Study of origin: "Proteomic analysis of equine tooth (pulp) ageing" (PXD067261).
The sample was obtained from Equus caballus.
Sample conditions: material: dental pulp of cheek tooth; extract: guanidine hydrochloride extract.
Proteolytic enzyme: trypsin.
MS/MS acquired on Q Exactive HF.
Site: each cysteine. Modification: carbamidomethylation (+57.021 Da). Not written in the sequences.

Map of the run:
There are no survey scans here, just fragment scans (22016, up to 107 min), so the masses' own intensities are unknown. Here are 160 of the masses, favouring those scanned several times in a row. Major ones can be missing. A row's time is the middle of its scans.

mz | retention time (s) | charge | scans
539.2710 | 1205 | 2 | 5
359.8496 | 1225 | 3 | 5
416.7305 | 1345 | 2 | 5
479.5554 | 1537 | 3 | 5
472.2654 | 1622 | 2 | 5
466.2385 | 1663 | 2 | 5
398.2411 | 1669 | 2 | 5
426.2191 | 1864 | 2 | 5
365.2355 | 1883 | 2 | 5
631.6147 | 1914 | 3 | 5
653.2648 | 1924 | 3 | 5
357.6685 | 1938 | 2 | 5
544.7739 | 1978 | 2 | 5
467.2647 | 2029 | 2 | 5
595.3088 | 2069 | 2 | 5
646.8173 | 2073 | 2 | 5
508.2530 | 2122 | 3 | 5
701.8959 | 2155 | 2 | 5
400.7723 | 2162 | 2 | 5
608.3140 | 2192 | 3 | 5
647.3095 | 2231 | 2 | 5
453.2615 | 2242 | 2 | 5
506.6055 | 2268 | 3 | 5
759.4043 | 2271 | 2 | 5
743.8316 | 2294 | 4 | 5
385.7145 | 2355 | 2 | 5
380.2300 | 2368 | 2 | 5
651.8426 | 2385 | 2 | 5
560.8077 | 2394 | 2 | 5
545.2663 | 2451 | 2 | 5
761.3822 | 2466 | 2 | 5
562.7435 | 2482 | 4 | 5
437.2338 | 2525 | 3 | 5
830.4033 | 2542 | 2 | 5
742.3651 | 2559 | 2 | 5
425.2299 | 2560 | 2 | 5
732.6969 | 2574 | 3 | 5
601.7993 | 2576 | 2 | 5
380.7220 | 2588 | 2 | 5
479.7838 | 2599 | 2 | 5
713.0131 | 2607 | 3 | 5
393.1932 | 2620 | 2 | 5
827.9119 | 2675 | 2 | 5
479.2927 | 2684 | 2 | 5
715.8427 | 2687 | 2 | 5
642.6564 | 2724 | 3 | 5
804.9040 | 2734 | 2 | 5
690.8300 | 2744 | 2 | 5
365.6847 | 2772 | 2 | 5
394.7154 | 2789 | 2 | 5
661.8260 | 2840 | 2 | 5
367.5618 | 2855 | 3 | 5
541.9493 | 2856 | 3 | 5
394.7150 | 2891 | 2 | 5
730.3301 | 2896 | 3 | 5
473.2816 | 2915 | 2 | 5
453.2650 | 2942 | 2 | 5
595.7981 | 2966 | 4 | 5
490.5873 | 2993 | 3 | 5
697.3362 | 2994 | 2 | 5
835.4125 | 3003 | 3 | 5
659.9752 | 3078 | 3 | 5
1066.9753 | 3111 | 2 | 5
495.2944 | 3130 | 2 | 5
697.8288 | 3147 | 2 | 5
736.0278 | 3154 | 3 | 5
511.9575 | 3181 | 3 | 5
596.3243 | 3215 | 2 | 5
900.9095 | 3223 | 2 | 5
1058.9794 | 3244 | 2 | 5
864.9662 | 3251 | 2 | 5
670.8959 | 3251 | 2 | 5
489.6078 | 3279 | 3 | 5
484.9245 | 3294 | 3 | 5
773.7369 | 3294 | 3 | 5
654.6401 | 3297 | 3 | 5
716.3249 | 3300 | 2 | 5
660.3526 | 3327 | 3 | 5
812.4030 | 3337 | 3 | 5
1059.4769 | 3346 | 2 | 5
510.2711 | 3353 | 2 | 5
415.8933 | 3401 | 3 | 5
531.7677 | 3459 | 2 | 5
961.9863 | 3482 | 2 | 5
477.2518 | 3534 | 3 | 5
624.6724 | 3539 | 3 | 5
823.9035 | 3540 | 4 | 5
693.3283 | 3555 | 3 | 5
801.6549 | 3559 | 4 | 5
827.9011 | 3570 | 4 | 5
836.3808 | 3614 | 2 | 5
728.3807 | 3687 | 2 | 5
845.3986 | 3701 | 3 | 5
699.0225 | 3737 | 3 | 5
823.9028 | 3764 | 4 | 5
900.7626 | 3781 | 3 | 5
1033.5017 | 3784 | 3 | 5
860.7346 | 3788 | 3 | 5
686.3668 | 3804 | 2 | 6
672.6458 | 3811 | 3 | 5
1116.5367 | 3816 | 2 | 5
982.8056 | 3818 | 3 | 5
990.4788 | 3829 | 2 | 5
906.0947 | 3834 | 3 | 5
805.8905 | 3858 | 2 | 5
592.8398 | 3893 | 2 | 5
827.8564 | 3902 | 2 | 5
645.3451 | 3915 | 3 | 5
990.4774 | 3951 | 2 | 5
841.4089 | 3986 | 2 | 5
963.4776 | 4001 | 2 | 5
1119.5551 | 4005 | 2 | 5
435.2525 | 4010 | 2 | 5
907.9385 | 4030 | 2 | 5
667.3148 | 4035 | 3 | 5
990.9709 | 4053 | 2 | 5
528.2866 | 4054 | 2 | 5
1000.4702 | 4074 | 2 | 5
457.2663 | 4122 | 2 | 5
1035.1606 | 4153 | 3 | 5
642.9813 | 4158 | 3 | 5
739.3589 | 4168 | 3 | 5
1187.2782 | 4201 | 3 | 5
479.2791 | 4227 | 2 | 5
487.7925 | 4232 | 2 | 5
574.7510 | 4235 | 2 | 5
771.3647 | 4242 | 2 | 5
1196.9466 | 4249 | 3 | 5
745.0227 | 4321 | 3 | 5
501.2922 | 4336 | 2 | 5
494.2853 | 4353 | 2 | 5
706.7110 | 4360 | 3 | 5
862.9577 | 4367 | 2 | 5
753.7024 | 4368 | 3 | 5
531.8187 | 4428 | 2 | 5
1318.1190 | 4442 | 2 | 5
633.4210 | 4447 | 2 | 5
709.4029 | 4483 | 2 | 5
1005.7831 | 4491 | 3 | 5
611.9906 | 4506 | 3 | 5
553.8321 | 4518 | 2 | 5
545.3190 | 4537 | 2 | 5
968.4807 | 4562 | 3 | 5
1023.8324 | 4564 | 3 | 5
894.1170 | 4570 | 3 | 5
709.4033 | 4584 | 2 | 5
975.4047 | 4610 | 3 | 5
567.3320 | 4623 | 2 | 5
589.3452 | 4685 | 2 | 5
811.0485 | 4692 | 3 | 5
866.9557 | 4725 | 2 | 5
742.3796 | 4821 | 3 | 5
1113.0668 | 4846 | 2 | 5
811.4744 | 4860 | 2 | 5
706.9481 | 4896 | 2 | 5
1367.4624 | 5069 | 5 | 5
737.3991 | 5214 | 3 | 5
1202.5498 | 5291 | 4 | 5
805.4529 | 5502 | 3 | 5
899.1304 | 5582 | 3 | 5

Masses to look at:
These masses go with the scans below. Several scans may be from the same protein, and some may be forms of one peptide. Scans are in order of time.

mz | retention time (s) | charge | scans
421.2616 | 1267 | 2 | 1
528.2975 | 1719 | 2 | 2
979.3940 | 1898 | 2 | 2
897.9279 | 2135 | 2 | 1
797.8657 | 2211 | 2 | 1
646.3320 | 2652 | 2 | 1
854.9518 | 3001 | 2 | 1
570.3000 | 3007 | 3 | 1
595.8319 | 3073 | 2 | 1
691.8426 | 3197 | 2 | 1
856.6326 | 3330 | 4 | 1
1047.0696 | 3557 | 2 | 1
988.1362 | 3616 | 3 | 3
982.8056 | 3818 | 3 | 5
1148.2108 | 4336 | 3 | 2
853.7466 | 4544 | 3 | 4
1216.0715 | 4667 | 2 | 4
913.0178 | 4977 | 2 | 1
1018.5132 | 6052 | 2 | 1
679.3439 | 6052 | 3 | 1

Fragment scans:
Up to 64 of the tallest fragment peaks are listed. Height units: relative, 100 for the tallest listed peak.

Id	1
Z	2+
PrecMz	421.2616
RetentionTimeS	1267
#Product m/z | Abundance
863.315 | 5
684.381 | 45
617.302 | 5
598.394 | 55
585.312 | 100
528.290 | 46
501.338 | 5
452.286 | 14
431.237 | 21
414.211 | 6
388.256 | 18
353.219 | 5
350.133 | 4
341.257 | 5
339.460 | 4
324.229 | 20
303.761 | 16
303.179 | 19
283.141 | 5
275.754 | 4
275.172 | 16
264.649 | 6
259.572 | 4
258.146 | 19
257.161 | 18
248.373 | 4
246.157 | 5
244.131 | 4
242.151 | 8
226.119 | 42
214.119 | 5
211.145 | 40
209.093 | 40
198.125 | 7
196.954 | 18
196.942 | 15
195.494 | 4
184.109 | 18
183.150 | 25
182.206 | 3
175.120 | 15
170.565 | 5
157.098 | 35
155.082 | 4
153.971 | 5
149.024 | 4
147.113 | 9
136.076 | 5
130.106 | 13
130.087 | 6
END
Best match: DKPLLQK
Match confidence: 0.98
From: Albumin (ALB, P35747)
What each peak is: 147.113 [y1+]; 275.172 [y2+]; 388.256 [y3+]; 501.338 [y4+]; 598.394 [y5+]; 244.131 [b2+]; 130.087 [y1-NH3+]; 257.161 [y2-H2O+]; 258.146 [y2-NH3+]; 226.119 [b2-H2O+]; 324.229 [PLL internal]; 452.286 [PLLQ internal]

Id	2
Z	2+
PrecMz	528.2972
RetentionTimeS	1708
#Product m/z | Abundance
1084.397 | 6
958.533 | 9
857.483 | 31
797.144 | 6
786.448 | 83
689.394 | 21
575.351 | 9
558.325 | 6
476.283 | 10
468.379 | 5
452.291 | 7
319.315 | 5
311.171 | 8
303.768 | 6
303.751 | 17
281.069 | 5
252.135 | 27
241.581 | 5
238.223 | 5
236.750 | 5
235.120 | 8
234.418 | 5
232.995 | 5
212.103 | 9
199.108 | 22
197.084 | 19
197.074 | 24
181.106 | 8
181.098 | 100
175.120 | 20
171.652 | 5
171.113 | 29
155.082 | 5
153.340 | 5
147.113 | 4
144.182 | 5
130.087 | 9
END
Best match: PTAPNVTVTR
Match confidence: 0.99
From: Rho GDP dissociation inhibitor beta (ARHGDIB, A0A9L0TM36)
What each peak is: 175.120 [y1+]; 476.283 [y4+]; 575.351 [y5+]; 689.394 [y6+]; 786.448 [y7+]; 857.483 [y8+]; 958.533 [y9+]; 199.108 [b2+]; 558.325 [y5-NH3+]; 181.098 [b2-H2O+]; 252.135 [b3-H2O+]; 171.113 [a2+]; 212.103 [PN internal]; 311.171 [PNV internal]

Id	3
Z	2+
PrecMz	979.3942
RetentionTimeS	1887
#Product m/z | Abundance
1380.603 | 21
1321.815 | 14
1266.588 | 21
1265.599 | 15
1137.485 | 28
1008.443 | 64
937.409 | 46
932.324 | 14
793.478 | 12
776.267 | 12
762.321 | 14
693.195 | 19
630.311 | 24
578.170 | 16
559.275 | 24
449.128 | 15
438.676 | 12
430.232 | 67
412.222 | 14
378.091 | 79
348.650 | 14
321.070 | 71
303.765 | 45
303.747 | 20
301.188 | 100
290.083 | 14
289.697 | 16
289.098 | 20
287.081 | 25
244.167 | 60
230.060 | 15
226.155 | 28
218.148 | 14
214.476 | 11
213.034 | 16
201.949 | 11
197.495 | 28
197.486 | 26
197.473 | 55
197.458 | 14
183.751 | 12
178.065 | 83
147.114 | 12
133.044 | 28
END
Best match: CCGAEDKEACFAEEGPK
Match confidence: 0.99
From: a variant or close relative of Albumin (ALB, P35747)
What each peak is: 147.114 [y1+]; 244.167 [y2+]; 301.188 [y3+]; 430.232 [y4+]; 559.275 [y5+]; 630.311 [y6+]; 937.409 [y8+]; 1008.443 [y9+]; 1137.485 [y10+]; 1265.599 [y11+]; 1380.603 [y12+]; 321.070 [b2+]; 378.091 [b3+]; 449.128 [b4+]; 578.170 [b5+]; 693.195 [b6+]; 226.155 [y2-H2O+]; 412.222 [y4-H2O+]; 932.324 [b8-H2O+]; 133.044 [a1+]; 289.098 [CGA internal]

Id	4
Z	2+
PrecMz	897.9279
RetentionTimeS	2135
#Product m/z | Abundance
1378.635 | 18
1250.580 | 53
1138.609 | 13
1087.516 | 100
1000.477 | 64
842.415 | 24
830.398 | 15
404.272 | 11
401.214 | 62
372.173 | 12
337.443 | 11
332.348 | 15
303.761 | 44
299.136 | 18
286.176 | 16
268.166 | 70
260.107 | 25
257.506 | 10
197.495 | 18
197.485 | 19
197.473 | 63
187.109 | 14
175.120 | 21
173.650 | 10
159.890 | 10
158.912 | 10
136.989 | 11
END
Best match: VSVMQYSGTGQQQPER
Match confidence: 0.99
From: Collagen alpha-1(VI) chain (COL6A1, A0A3Q2KM06)
What each peak is: 175.120 [y1+]; 401.214 [y3+]; 842.415 [y7+]; 1000.477 [y9+]; 1087.516 [y10+]; 1250.580 [y11+]; 1378.635 [y12+]; 187.109 [b2+]; 286.176 [b3+]; 268.166 [b3-H2O+]; 260.107 [MQ internal]

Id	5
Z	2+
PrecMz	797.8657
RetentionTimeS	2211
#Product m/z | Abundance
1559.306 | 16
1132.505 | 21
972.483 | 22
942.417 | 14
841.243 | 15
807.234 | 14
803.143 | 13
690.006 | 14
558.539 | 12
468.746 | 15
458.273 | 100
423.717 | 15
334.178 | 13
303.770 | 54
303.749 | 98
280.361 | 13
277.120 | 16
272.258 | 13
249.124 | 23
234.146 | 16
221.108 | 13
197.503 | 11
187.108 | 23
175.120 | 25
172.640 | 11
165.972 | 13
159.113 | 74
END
Best match: SVFECQEQEPSVR
Match confidence: 0.99
From: Integrin subunit alpha X (ITGAX, A0A9L0RAV4)
What each peak is: 175.120 [y1+]; 458.273 [y4+]; 972.483 [y8+]; 1132.505 [y9+]; 187.108 [b2+]; 334.178 [b3+]; 159.113 [a2+]; 249.124 [FE-CO internal]; 277.120 [FE internal]

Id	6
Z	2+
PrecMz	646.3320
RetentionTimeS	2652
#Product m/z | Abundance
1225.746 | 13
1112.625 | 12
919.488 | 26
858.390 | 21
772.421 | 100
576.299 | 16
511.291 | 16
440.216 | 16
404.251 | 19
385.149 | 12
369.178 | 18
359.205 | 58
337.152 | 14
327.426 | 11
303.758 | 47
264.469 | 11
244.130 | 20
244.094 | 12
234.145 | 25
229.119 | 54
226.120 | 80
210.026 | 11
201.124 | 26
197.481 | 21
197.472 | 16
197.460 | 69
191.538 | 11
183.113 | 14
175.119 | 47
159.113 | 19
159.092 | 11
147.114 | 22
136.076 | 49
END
Best match: GSVEFPVGDAVSK
Match confidence: 0.99
From: C4a anaphylatoxin (LOC100059239, A0A9L0R7H5)
What each peak is: 147.114 [y1+]; 234.145 [y2+]; 404.251 [y4+]; 576.299 [y6+]; 772.421 [y8+]; 919.488 [y9+]; 244.130 [b3+]; 226.120 [b3-H2O+]; 244.094 [GDA internal]; 369.178 [PVGD internal]; 440.216 [PVGDA internal]

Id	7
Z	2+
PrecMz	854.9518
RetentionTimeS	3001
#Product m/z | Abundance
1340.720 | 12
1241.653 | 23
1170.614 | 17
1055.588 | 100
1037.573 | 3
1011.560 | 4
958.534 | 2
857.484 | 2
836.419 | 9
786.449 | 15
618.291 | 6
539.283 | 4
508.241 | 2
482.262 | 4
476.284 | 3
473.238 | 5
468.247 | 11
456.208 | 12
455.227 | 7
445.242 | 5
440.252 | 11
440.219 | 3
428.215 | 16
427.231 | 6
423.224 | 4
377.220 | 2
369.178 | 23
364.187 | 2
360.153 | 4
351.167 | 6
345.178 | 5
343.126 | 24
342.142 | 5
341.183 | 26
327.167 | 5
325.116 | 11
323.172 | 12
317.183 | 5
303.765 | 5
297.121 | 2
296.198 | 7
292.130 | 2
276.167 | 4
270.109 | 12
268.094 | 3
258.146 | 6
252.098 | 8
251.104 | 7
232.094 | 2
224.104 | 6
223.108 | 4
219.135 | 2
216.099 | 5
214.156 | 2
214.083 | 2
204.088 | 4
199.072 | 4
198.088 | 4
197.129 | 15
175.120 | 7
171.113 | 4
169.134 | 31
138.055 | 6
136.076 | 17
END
Compared with scan 2, the neutral mass is about 653.31 Da heavier. Recurring here: scan 2's y1+, y4+, y7+, y8+ and y9+.
Best match: DGPVVADPTAPNVTVTR
Match confidence: 0.99
From: Rho GDP dissociation inhibitor beta (ARHGDIB, A0A9L0TM36)
What each peak is: 175.120 [y1+]; 276.167 [y2+]; 476.284 [y4+]; 786.449 [y7+]; 857.484 [y8+]; 958.534 [y9+]; 1055.588 [y10+]; 1170.614 [y11+]; 1241.653 [y12+]; 1340.720 [y13+]; 270.109 [b3+]; 369.178 [b4+]; 468.247 [b5+]; 539.283 [b6+]; 1037.573 [y10-H2O+]; 252.098 [b3-H2O+]; 351.167 [b4-H2O+]; 341.183 [a4+]; 440.252 [a5+]; 169.134 [PV-CO internal]; 171.113 [VA internal]; 197.129 [PV internal]; 296.198 [PVV internal]; 482.262 [PVVAD internal]

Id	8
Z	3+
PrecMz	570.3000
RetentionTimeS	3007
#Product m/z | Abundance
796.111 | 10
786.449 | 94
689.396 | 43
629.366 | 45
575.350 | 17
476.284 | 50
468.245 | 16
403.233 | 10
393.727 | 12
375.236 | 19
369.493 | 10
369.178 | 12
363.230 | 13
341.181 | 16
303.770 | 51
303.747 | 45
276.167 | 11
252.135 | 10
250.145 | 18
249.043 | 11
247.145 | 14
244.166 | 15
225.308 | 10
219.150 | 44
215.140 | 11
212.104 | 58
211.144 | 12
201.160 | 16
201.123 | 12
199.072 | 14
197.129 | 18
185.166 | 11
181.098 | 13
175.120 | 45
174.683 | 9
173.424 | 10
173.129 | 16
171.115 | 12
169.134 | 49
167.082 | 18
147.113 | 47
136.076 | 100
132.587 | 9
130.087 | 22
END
The same neutral mass as scan 7, in a different charge state and at about the same time. The peaks in common include scan 7's b4+, b5+, y1+, y2+, y4+ and y7+.
Best match: DGPVVADPTAPNVTVTR
Match confidence: 0.99
From: Rho GDP dissociation inhibitor beta (ARHGDIB, A0A9L0TM36)
What each peak is: 175.120 [y1+]; 276.167 [y2+]; 375.236 [y3+]; 476.284 [y4+]; 575.350 [y5+]; 689.396 [y6+]; 786.449 [y7+]; 393.727 [y7++]; 369.178 [b4+]; 468.245 [b5+]; 341.181 [a4+]

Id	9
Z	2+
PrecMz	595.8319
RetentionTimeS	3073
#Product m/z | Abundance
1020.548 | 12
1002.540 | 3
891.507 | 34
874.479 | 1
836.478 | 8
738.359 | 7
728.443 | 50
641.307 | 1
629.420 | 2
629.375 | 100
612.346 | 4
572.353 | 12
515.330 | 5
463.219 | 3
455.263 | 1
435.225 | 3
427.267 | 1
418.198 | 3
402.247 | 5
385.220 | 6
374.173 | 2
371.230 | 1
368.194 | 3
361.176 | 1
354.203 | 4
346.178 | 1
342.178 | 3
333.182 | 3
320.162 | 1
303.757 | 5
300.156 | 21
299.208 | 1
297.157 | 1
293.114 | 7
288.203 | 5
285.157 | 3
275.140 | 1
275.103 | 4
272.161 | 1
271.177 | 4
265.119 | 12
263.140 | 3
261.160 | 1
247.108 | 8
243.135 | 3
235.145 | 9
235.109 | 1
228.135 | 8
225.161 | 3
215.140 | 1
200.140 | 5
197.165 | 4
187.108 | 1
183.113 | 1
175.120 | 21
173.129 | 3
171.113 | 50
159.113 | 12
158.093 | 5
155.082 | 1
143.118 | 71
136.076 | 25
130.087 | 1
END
Best match: LGQ[Deamidated]YASPVAKR
Match confidence: 0.45
From: C4a anaphylatoxin (LOC100059239, A0A9L0R7H5), if the peptide is right
What each peak is: 175.120 [y1+]; 728.443 [y7+]; 891.507 [y8+]; 1020.548 [y9+]; 171.113 [b2+]; 300.156 [b3+]; 463.219 [b4+]; 158.093 [y1-NH3+]; 874.479 [y8-NH3+]; 1002.540 [y9-H2O+]; 143.118 [a2+]; 272.161 [a3+]; 435.225 [a4+]; 200.140 [AK internal]; 235.109 [YA internal]; 265.119 [Q[Deamidated]Y-CO internal]; 293.114 [Q[Deamidated]Y internal]; 299.208 [VAK internal]; 136.076 [immonium Y]

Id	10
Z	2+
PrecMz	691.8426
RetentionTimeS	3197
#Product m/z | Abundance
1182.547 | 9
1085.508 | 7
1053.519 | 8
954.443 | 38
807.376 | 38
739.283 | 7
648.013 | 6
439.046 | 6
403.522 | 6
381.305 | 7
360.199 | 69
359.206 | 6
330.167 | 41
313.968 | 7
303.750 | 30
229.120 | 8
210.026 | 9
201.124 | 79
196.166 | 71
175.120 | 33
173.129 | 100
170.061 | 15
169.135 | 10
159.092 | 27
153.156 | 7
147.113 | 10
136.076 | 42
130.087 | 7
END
Best match: SIEVFGQFN[Deamidated]GQR
Match confidence: 0.98
From: Complement component C9 (C9, P48770)
What each peak is: 175.120 [y1+]; 360.199 [y3+]; 807.376 [y7+]; 954.443 [y8+]; 1053.519 [y9+]; 1182.547 [y10+]; 201.124 [b2+]; 330.167 [b3+]; 173.129 [a2+]; 229.120 [EV internal]

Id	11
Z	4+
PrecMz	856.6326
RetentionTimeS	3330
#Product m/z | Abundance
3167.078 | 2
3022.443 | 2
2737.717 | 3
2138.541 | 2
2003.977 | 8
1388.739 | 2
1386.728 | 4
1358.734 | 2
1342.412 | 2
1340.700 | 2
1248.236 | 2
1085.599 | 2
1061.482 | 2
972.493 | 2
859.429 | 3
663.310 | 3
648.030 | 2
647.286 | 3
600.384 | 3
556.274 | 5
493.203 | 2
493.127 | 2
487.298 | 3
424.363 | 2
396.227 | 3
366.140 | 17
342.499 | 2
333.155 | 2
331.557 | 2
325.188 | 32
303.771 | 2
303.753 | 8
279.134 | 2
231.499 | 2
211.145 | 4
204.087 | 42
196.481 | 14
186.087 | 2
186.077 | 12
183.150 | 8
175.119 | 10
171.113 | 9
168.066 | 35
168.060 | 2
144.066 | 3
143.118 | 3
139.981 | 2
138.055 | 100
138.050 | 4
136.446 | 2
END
Best match: no reliable match

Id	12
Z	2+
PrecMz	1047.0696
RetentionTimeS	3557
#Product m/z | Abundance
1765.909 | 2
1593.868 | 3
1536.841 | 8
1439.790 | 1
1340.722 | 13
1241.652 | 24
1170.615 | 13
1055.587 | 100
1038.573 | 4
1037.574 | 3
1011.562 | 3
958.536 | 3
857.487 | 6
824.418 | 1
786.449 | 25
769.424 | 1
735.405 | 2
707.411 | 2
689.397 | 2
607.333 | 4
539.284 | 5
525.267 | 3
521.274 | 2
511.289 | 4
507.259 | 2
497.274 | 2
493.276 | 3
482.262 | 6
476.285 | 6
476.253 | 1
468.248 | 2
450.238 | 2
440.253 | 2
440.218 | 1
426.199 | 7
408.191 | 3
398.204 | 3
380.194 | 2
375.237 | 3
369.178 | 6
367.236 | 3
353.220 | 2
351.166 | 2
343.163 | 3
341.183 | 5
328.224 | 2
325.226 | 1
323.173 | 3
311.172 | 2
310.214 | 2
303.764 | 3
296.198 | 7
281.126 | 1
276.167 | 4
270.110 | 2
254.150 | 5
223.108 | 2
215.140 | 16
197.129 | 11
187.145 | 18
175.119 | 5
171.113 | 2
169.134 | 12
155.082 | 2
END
Compared with scan 7, the neutral mass is about 384.24 Da heavier. Shared peaks include scan 7's y4+, y7+, y8+, y9+, y10+, y11+, y12+ and y13+.
Best match: TLLGDGPVVADPTAPNVTVTR
Match confidence: 0.99
From: Rho GDP dissociation inhibitor beta (ARHGDIB, A0A9L0TM36)
What each peak is: 175.119 [y1+]; 276.167 [y2+]; 375.237 [y3+]; 476.285 [y4+]; 689.397 [y6+]; 786.449 [y7+]; 857.487 [y8+]; 958.536 [y9+]; 1055.587 [y10+]; 1170.615 [y11+]; 1241.652 [y12+]; 1340.722 [y13+]; 1439.790 [y14+]; 1536.841 [y15+]; 1593.868 [y16+]; 1765.909 [y18+]; 215.140 [b2+]; 328.224 [b3+]; 769.424 [y7-NH3+]; 1037.574 [y10-H2O+]; 197.129 [b2-H2O+]; 310.214 [b3-H2O+]; 367.236 [b4-H2O+]; 482.262 [b5-H2O+]; 539.284 [b6-H2O+]; 735.405 [b8-H2O+]; 187.145 [a2+]; 155.082 [GP internal]; 171.113 [LG internal]; 254.150 [GPV internal]; 270.110 [DGP internal]; 296.198 [PVV internal]; 311.172 [PNV internal]; 343.163 [LGDG internal]; 353.220 [GPVV internal]; 369.178 [DGPV internal]; 511.289 [PNVTV internal]

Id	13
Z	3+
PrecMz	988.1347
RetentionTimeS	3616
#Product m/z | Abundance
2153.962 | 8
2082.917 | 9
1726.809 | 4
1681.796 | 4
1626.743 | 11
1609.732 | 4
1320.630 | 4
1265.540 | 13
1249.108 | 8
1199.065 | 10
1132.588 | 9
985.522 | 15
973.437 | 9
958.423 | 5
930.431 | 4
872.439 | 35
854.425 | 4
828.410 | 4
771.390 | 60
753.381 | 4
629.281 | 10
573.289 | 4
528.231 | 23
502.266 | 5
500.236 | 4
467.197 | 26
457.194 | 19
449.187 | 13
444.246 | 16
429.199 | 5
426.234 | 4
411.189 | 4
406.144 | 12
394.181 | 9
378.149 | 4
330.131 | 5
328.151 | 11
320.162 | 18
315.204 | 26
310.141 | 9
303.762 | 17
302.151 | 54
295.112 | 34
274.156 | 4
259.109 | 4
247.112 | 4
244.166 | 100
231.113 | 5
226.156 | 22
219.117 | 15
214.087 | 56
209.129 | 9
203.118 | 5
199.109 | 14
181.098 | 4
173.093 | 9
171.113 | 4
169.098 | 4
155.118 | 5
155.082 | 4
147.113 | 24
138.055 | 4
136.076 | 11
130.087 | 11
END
Best match: ATFM[Oxidation]VGSYGPRPEEYEFLTPTEEAPK
Match confidence: 0.99
From: Rho GDP dissociation inhibitor beta (ARHGDIB, A0A9L0TM36)
What each peak is: 147.113 [y1+]; 244.166 [y2+]; 315.204 [y3+]; 444.246 [y4+]; 573.289 [y5+]; 771.390 [y7+]; 872.439 [y8+]; 985.522 [y9+]; 1132.588 [y10+]; 1199.065 [y21++]; 173.093 [b2+]; 320.162 [b3+]; 467.197 [b4+]; 130.087 [y1-NH3+]; 226.156 [y2-H2O+]; 426.234 [y4-H2O+]; 753.381 [y7-H2O+]; 854.425 [y8-H2O+]; 155.082 [b2-H2O+]; 302.151 [b3-H2O+]; 449.187 [b4-H2O+]; 502.266 [b5-CH4SO+]; 169.098 [AP internal]; 171.113 [TP-CO internal]; 181.098 [TP-H2O internal]; 199.109 [TP internal]; 219.117 [M[Oxidation]V-CO internal]; 247.112 [M[Oxidation]V internal]; 295.112 [FM[Oxidation] internal]; 310.141 [PTE-H2O internal]; 328.151 [PTE internal]; 330.131 [EEA internal]; 394.181 [FM[Oxidation]V internal]; 429.199 [TPTE internal]; 457.194 [PTEE internal]; 528.231 [PTEEA internal]; 136.076 [immonium Y]

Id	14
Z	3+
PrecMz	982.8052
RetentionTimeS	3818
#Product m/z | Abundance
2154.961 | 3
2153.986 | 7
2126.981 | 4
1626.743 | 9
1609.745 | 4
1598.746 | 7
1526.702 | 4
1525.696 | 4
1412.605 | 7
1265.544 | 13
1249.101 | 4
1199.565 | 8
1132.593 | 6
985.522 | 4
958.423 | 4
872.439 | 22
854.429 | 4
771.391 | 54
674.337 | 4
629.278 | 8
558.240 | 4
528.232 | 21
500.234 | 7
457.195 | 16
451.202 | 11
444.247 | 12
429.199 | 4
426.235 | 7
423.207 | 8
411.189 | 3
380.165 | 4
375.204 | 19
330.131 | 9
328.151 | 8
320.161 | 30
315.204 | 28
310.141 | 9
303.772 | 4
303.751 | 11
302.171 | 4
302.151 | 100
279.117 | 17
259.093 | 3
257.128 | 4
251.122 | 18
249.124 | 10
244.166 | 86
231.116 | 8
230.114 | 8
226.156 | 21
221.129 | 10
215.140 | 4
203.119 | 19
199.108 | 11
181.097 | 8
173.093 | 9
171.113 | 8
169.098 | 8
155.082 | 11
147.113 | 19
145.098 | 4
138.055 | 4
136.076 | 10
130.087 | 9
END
Relative to scan 13, the neutral mass is about 15.99 Da lighter. Shared peaks include scan 13's y1+, y2+, y3+, y4+, y7+, y8+, y9+ and y10+. Moved by the same mass: scan 13's b4+ to 451.202.
Best match: ATFMVGSYGPRPEEYEFLTPTEEAPK
Match confidence: 0.90
From: Rho GDP dissociation inhibitor beta (ARHGDIB, A0A9L0TM36)
What each peak is: 147.113 [y1+]; 244.166 [y2+]; 315.204 [y3+]; 444.247 [y4+]; 674.337 [y6+]; 771.391 [y7+]; 872.439 [y8+]; 985.522 [y9+]; 1132.593 [y10+]; 173.093 [b2+]; 320.161 [b3+]; 451.202 [b4+]; 130.087 [y1-NH3+]; 226.156 [y2-H2O+]; 426.235 [y4-H2O+]; 854.429 [y8-H2O+]; 155.082 [b2-H2O+]; 302.151 [b3-H2O+]; 145.098 [a2+]; 423.207 [a4+]; 169.098 [AP internal]; 171.113 [TP-CO internal]; 181.097 [TP-H2O internal]; 199.108 [TP internal]; 215.140 [LT internal]; 221.129 [TF-CO internal]; 231.116 [MV internal]; 249.124 [TF internal]; 251.122 [FM-CO internal]; 259.093 [EE internal]; 279.117 [FM internal]; 310.141 [PTE-H2O internal]; 328.151 [PTE internal]; 330.131 [EEA internal]; 380.165 [TFM internal]; 429.199 [TPTE internal]; 457.195 [PTEE internal]; 528.232 [PTEEA internal]; 136.076 [immonium Y]

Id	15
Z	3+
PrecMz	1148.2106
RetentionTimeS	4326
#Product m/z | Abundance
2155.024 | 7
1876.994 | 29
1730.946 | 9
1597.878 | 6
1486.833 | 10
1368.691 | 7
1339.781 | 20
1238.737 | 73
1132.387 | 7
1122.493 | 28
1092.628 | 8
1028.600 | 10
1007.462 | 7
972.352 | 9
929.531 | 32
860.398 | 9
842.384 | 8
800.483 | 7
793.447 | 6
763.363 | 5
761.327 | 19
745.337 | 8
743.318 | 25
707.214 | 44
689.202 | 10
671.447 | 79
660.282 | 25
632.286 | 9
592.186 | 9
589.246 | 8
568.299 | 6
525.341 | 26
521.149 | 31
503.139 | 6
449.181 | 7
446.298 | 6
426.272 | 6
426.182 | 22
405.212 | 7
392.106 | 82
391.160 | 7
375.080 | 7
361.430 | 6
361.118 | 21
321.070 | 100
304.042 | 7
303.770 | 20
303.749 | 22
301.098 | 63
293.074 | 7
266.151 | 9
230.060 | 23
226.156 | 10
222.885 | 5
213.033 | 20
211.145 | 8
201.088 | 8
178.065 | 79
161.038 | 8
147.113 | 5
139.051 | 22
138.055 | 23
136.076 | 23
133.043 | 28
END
Best match: CCAEADPPACYATVFDQFTPLVEEPKSLVK
Match confidence: 0.99
From: a variant or close relative of Albumin (ALB, P35747)
What each peak is: 147.113 [y1+]; 446.298 [y4+]; 671.447 [y6+]; 800.483 [y7+]; 929.531 [y8+]; 1028.600 [y9+]; 1238.737 [y11+]; 1339.781 [y12+]; 1876.994 [y16+]; 1368.691 [y24++]; 321.070 [b2+]; 392.106 [b3+]; 521.149 [b4+]; 592.186 [b5+]; 707.214 [b6+]; 972.352 [b9+]; 1132.387 [b10+]; 1597.878 [y14-NH3+]; 503.139 [b4-H2O+]; 689.202 [b6-H2O+]; 133.043 [a1+]; 293.074 [a2+]; 201.088 [AE internal]; 211.145 [PL internal]; 226.156 [PK internal]; 266.151 [PPA internal]; 361.118 [CAE internal]; 391.160 [FDQ internal]; 426.182 [PPAC internal]; 426.272 [PKSL internal]; 525.341 [PKSLV internal]; 568.299 [PLVEE internal]; 589.246 [PPACY internal]; 660.282 [PPACYA internal]; 136.076 [immonium Y]

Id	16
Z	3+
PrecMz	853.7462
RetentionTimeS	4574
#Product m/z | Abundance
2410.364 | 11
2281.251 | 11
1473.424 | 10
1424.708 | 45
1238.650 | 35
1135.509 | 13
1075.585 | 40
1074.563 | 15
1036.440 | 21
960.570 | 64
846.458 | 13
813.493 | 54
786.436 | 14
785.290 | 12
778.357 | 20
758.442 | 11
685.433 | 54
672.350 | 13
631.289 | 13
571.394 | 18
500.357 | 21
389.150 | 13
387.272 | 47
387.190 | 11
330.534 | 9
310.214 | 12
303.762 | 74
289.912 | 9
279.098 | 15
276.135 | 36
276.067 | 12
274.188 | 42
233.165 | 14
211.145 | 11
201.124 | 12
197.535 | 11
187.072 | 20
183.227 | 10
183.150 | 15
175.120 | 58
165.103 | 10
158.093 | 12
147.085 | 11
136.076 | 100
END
Best match: KNCDLFEEVGEYDFQNALIVR
Match confidence: 0.99
From: Albumin (ALB, P35747)
What each peak is: 175.120 [y1+]; 274.188 [y2+]; 387.272 [y3+]; 500.357 [y4+]; 571.394 [y5+]; 685.433 [y6+]; 813.493 [y7+]; 960.570 [y8+]; 1075.585 [y9+]; 1238.650 [y10+]; 1424.708 [y12+]; 631.289 [b5+]; 778.357 [b6+]; 1036.440 [b8+]; 1135.509 [b9+]; 158.093 [y1-NH3+]; 187.072 [GE internal]; 276.067 [CD internal]; 276.135 [FQ internal]; 279.098 [YD internal]; 389.150 [CDL internal]; 136.076 [immonium Y]

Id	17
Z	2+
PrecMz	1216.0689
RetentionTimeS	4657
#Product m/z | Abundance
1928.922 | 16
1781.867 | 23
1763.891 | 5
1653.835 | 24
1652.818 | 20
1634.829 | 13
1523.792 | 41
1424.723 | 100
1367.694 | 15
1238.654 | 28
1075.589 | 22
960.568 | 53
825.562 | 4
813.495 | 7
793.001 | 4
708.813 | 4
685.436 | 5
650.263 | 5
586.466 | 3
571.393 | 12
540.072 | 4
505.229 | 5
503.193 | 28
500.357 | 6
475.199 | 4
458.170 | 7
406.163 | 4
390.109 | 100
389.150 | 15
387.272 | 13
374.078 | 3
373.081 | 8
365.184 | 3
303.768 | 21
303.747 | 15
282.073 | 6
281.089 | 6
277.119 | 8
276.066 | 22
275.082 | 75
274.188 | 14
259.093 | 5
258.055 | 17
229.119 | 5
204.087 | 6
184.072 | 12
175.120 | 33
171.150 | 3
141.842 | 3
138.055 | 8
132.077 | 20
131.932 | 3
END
Compared with scan 16, the neutral mass is about 128.09 Da lighter. Shared peaks include that scan's y4+, y5+, y6+, y7+, y8+, y9+, y10+ and y12+. Moved by the same mass: scan 16's b5+ to 503.193 (b4+ here), b6+ to 650.263 (b5+ here).
Best match: NCDLFEEVGEYDFQNALIVR
Match confidence: 0.99
From: Albumin (ALB, P35747)
What each peak is: 175.120 [y1+]; 274.188 [y2+]; 387.272 [y3+]; 500.357 [y4+]; 571.393 [y5+]; 685.436 [y6+]; 813.495 [y7+]; 960.568 [y8+]; 1075.589 [y9+]; 1238.654 [y10+]; 1367.694 [y11+]; 1424.723 [y12+]; 1523.792 [y13+]; 1652.818 [y14+]; 1781.867 [y15+]; 1928.922 [y16+]; 275.082 [b2+]; 390.109 [b3+]; 503.193 [b4+]; 650.263 [b5+]; 1634.829 [y14-H2O+]; 258.055 [b2-NH3+]; 373.081 [b3-NH3+]; 475.199 [a4+]; 229.119 [DL internal]; 259.093 [EE internal]; 276.066 [CD internal]; 277.119 [FE internal]; 389.150 [CDL internal]; 406.163 [FEE internal]; 505.229 [DLFE internal]; 1653.835 [y14+ 13C]

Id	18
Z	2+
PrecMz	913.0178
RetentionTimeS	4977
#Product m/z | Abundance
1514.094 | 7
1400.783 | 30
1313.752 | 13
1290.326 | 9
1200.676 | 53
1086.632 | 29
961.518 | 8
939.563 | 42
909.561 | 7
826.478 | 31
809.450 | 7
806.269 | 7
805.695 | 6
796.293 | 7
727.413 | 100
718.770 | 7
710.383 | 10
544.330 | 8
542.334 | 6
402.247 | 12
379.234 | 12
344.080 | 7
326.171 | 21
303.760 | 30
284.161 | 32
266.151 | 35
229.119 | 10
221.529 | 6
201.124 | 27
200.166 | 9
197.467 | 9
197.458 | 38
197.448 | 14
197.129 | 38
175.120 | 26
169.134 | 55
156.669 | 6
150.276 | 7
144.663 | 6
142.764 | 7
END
Best match: DLPVSINFLVPVELNR
Match confidence: 0.99
From: Integrin subunit alpha X (ITGAX, A0A9L0RAV4)
What each peak is: 175.120 [y1+]; 402.247 [y3+]; 727.413 [y6+]; 826.478 [y7+]; 939.563 [y8+]; 1086.632 [y9+]; 1200.676 [y10+]; 1313.752 [y11+]; 1400.783 [y12+]; 229.119 [b2+]; 326.171 [b3+]; 710.383 [y6-NH3+]; 809.450 [y7-NH3+]; 201.124 [a2+]; 169.134 [PV-CO internal]; 197.129 [PV internal]; 266.151 [PVS-H2O internal]; 284.161 [PVS internal]

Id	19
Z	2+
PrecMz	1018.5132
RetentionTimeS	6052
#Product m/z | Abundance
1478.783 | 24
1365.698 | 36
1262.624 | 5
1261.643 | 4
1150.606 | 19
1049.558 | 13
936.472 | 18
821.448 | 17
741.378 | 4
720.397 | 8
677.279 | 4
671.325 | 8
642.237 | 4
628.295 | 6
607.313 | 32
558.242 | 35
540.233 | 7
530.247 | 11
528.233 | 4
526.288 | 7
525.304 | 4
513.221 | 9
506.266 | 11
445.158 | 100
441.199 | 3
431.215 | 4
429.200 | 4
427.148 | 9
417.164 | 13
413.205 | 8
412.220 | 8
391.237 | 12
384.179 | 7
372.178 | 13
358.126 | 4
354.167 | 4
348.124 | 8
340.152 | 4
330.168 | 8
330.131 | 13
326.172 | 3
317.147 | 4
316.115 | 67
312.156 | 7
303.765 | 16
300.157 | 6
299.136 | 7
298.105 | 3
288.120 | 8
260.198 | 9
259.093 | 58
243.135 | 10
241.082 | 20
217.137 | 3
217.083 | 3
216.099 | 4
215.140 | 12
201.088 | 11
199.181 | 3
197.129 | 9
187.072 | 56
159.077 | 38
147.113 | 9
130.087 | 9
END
Best match: DAEEIISQTIDTITDMIK
Match confidence: 0.99
From: Collagen alpha-1(VI) chain (COL6A1, A0A3Q2KM06)
What each peak is: 147.113 [y1+]; 260.198 [y2+]; 391.237 [y3+]; 506.266 [y4+]; 607.313 [y5+]; 720.397 [y6+]; 821.448 [y7+]; 936.472 [y8+]; 1049.558 [y9+]; 1150.606 [y10+]; 1365.698 [y12+]; 1478.783 [y13+]; 187.072 [b2+]; 316.115 [b3+]; 445.158 [b4+]; 558.242 [b5+]; 671.325 [b6+]; 130.087 [y1-NH3+]; 1261.643 [y11-NH3+]; 298.105 [b3-H2O+]; 427.148 [b4-H2O+]; 540.233 [b5-H2O+]; 159.077 [a2+]; 288.120 [a3+]; 417.164 [a4+]; 530.247 [a5+]; 197.129 [TI-H2O internal]; 201.088 [AE internal]; 215.140 [TI internal]; 216.099 [SQ internal]; 217.083 [DT internal]; 241.082 [EE-H2O internal]; 243.135 [EI internal]; 259.093 [EE internal]; 299.136 [SQT-H2O internal]; 312.156 [TID-H2O internal]; 317.147 [SQT internal]; 330.131 [AEE internal]; 330.168 [TID internal]; 348.124 [TDM internal]; 354.167 [EEI-H2O internal]; 372.178 [EEI internal]; 431.215 [TIDT internal]

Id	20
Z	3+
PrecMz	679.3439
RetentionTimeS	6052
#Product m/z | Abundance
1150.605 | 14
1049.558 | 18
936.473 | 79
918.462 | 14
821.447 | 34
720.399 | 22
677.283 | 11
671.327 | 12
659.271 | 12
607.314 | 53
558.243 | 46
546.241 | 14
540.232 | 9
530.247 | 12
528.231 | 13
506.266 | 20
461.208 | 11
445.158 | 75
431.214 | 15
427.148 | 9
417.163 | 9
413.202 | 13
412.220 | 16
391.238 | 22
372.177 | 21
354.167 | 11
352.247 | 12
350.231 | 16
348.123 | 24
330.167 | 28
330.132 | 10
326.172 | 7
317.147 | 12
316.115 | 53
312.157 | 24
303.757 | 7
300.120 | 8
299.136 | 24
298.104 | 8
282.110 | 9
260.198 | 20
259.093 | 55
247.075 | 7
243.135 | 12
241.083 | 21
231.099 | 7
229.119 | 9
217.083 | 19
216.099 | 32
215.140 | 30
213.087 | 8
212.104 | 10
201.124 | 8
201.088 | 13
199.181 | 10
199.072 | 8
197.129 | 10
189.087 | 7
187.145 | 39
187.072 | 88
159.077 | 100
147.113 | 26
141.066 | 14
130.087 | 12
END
Same neutral mass as scan 19, at another charge and at about the same time. Recurring here: that scan's y3+, y4+, y5+, y6+, y7+, y8+, y9+ and y10+.
Best match: DAEEIISQTIDTITDMIK
Match confidence: 0.99
From: Collagen alpha-1(VI) chain (COL6A1, A0A3Q2KM06)
What each peak is: 147.113 [y1+]; 260.198 [y2+]; 391.238 [y3+]; 506.266 [y4+]; 607.314 [y5+]; 720.399 [y6+]; 821.447 [y7+]; 936.473 [y8+]; 1049.558 [y9+]; 1150.605 [y10+]; 187.072 [b2+]; 316.115 [b3+]; 445.158 [b4+]; 558.243 [b5+]; 671.327 [b6+]; 130.087 [y1-NH3+]; 918.462 [y8-H2O+]; 298.104 [b3-H2O+]; 427.148 [b4-H2O+]; 540.232 [b5-H2O+]; 159.077 [a2+]; 417.163 [a4+]; 530.247 [a5+]; 187.145 [TI-CO internal]; 189.087 [DT-CO internal]; 197.129 [TI-H2O internal]; 199.072 [DT-H2O internal]; 201.088 [AE internal]; 201.124 [IS internal]; 215.140 [TI internal]; 216.099 [SQ internal]; 217.083 [DT internal]; 229.119 [ID internal]; 231.099 [EE-CO internal]; 241.083 [EE-H2O internal]; 243.135 [EI internal]; 247.075 [DM internal]; 259.093 [EE internal]; 299.136 [SQT-H2O internal]; 312.157 [TID-H2O internal]; 317.147 [SQT internal]; 330.132 [AEE internal]; 330.167 [TID internal]; 348.123 [TDM internal]; 354.167 [EEI-H2O internal]; 372.177 [EEI internal]; 431.214 [TIDT internal]; 461.208 [ITDM internal]

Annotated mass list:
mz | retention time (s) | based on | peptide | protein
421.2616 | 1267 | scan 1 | DKPLLQK | ALB
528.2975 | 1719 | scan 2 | PTAPNVTVTR | ARHGDIB
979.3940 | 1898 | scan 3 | CCGAEDKEACFAEEGPK | a variant or close relative of ALB
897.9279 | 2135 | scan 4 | VSVMQYSGTGQQQPER | COL6A1
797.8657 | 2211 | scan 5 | SVFECQEQEPSVR | ITGAX
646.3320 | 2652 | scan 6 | GSVEFPVGDAVSK | C4a anaphylatoxin (A0A9L0R7H5)
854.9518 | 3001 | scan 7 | DGPVVADPTAPNVTVTR | ARHGDIB
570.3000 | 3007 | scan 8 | DGPVVADPTAPNVTVTR | ARHGDIB
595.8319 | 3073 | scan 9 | LGQ[Deamidated]YASPVAKR (only a guess) | C4a anaphylatoxin (A0A9L0R7H5), if the peptide is right
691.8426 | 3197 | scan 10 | SIEVFGQFN[Deamidated]GQR | C9
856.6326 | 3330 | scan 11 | unknown | -
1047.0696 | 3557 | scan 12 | TLLGDGPVVADPTAPNVTVTR | ARHGDIB
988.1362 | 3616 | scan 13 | ATFM[Oxidation]VGSYGPRPEEYEFLTPTEEAPK | ARHGDIB
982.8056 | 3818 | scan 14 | ATFMVGSYGPRPEEYEFLTPTEEAPK | ARHGDIB
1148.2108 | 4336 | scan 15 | CCAEADPPACYATVFDQFTPLVEEPKSLVK | a variant or close relative of ALB
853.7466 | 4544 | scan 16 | KNCDLFEEVGEYDFQNALIVR | ALB
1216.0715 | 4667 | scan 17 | NCDLFEEVGEYDFQNALIVR | ALB
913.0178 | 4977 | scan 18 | DLPVSINFLVPVELNR | ITGAX
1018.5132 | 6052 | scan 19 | DAEEIISQTIDTITDMIK | COL6A1
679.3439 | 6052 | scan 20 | DAEEIISQTIDTITDMIK | COL6A1

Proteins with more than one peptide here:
- Scans 1, 3, 15, 16 and 17: 5 peptides of Albumin (ALB, P35747) or of its close relatives.
- Scans 2, 7, 8, 12, 13 and 14: 4 peptides of Rho GDP dissociation inhibitor beta (ARHGDIB, A0A9L0TM36). These scans cover residues 61-81 and 149-174 of its 211 residues.
- Scans 4, 19 and 20: 2 peptides of Collagen alpha-1(VI) chain (COL6A1, A0A3Q2KM06). These scans cover residues 223-240 and 872-887 of its 1027 residues.
- Scans 5 and 18: 2 peptides of Integrin subunit alpha X (ITGAX, A0A9L0RAV4). These scans cover residues 703-715 and 1030-1045 of its 1227 residues.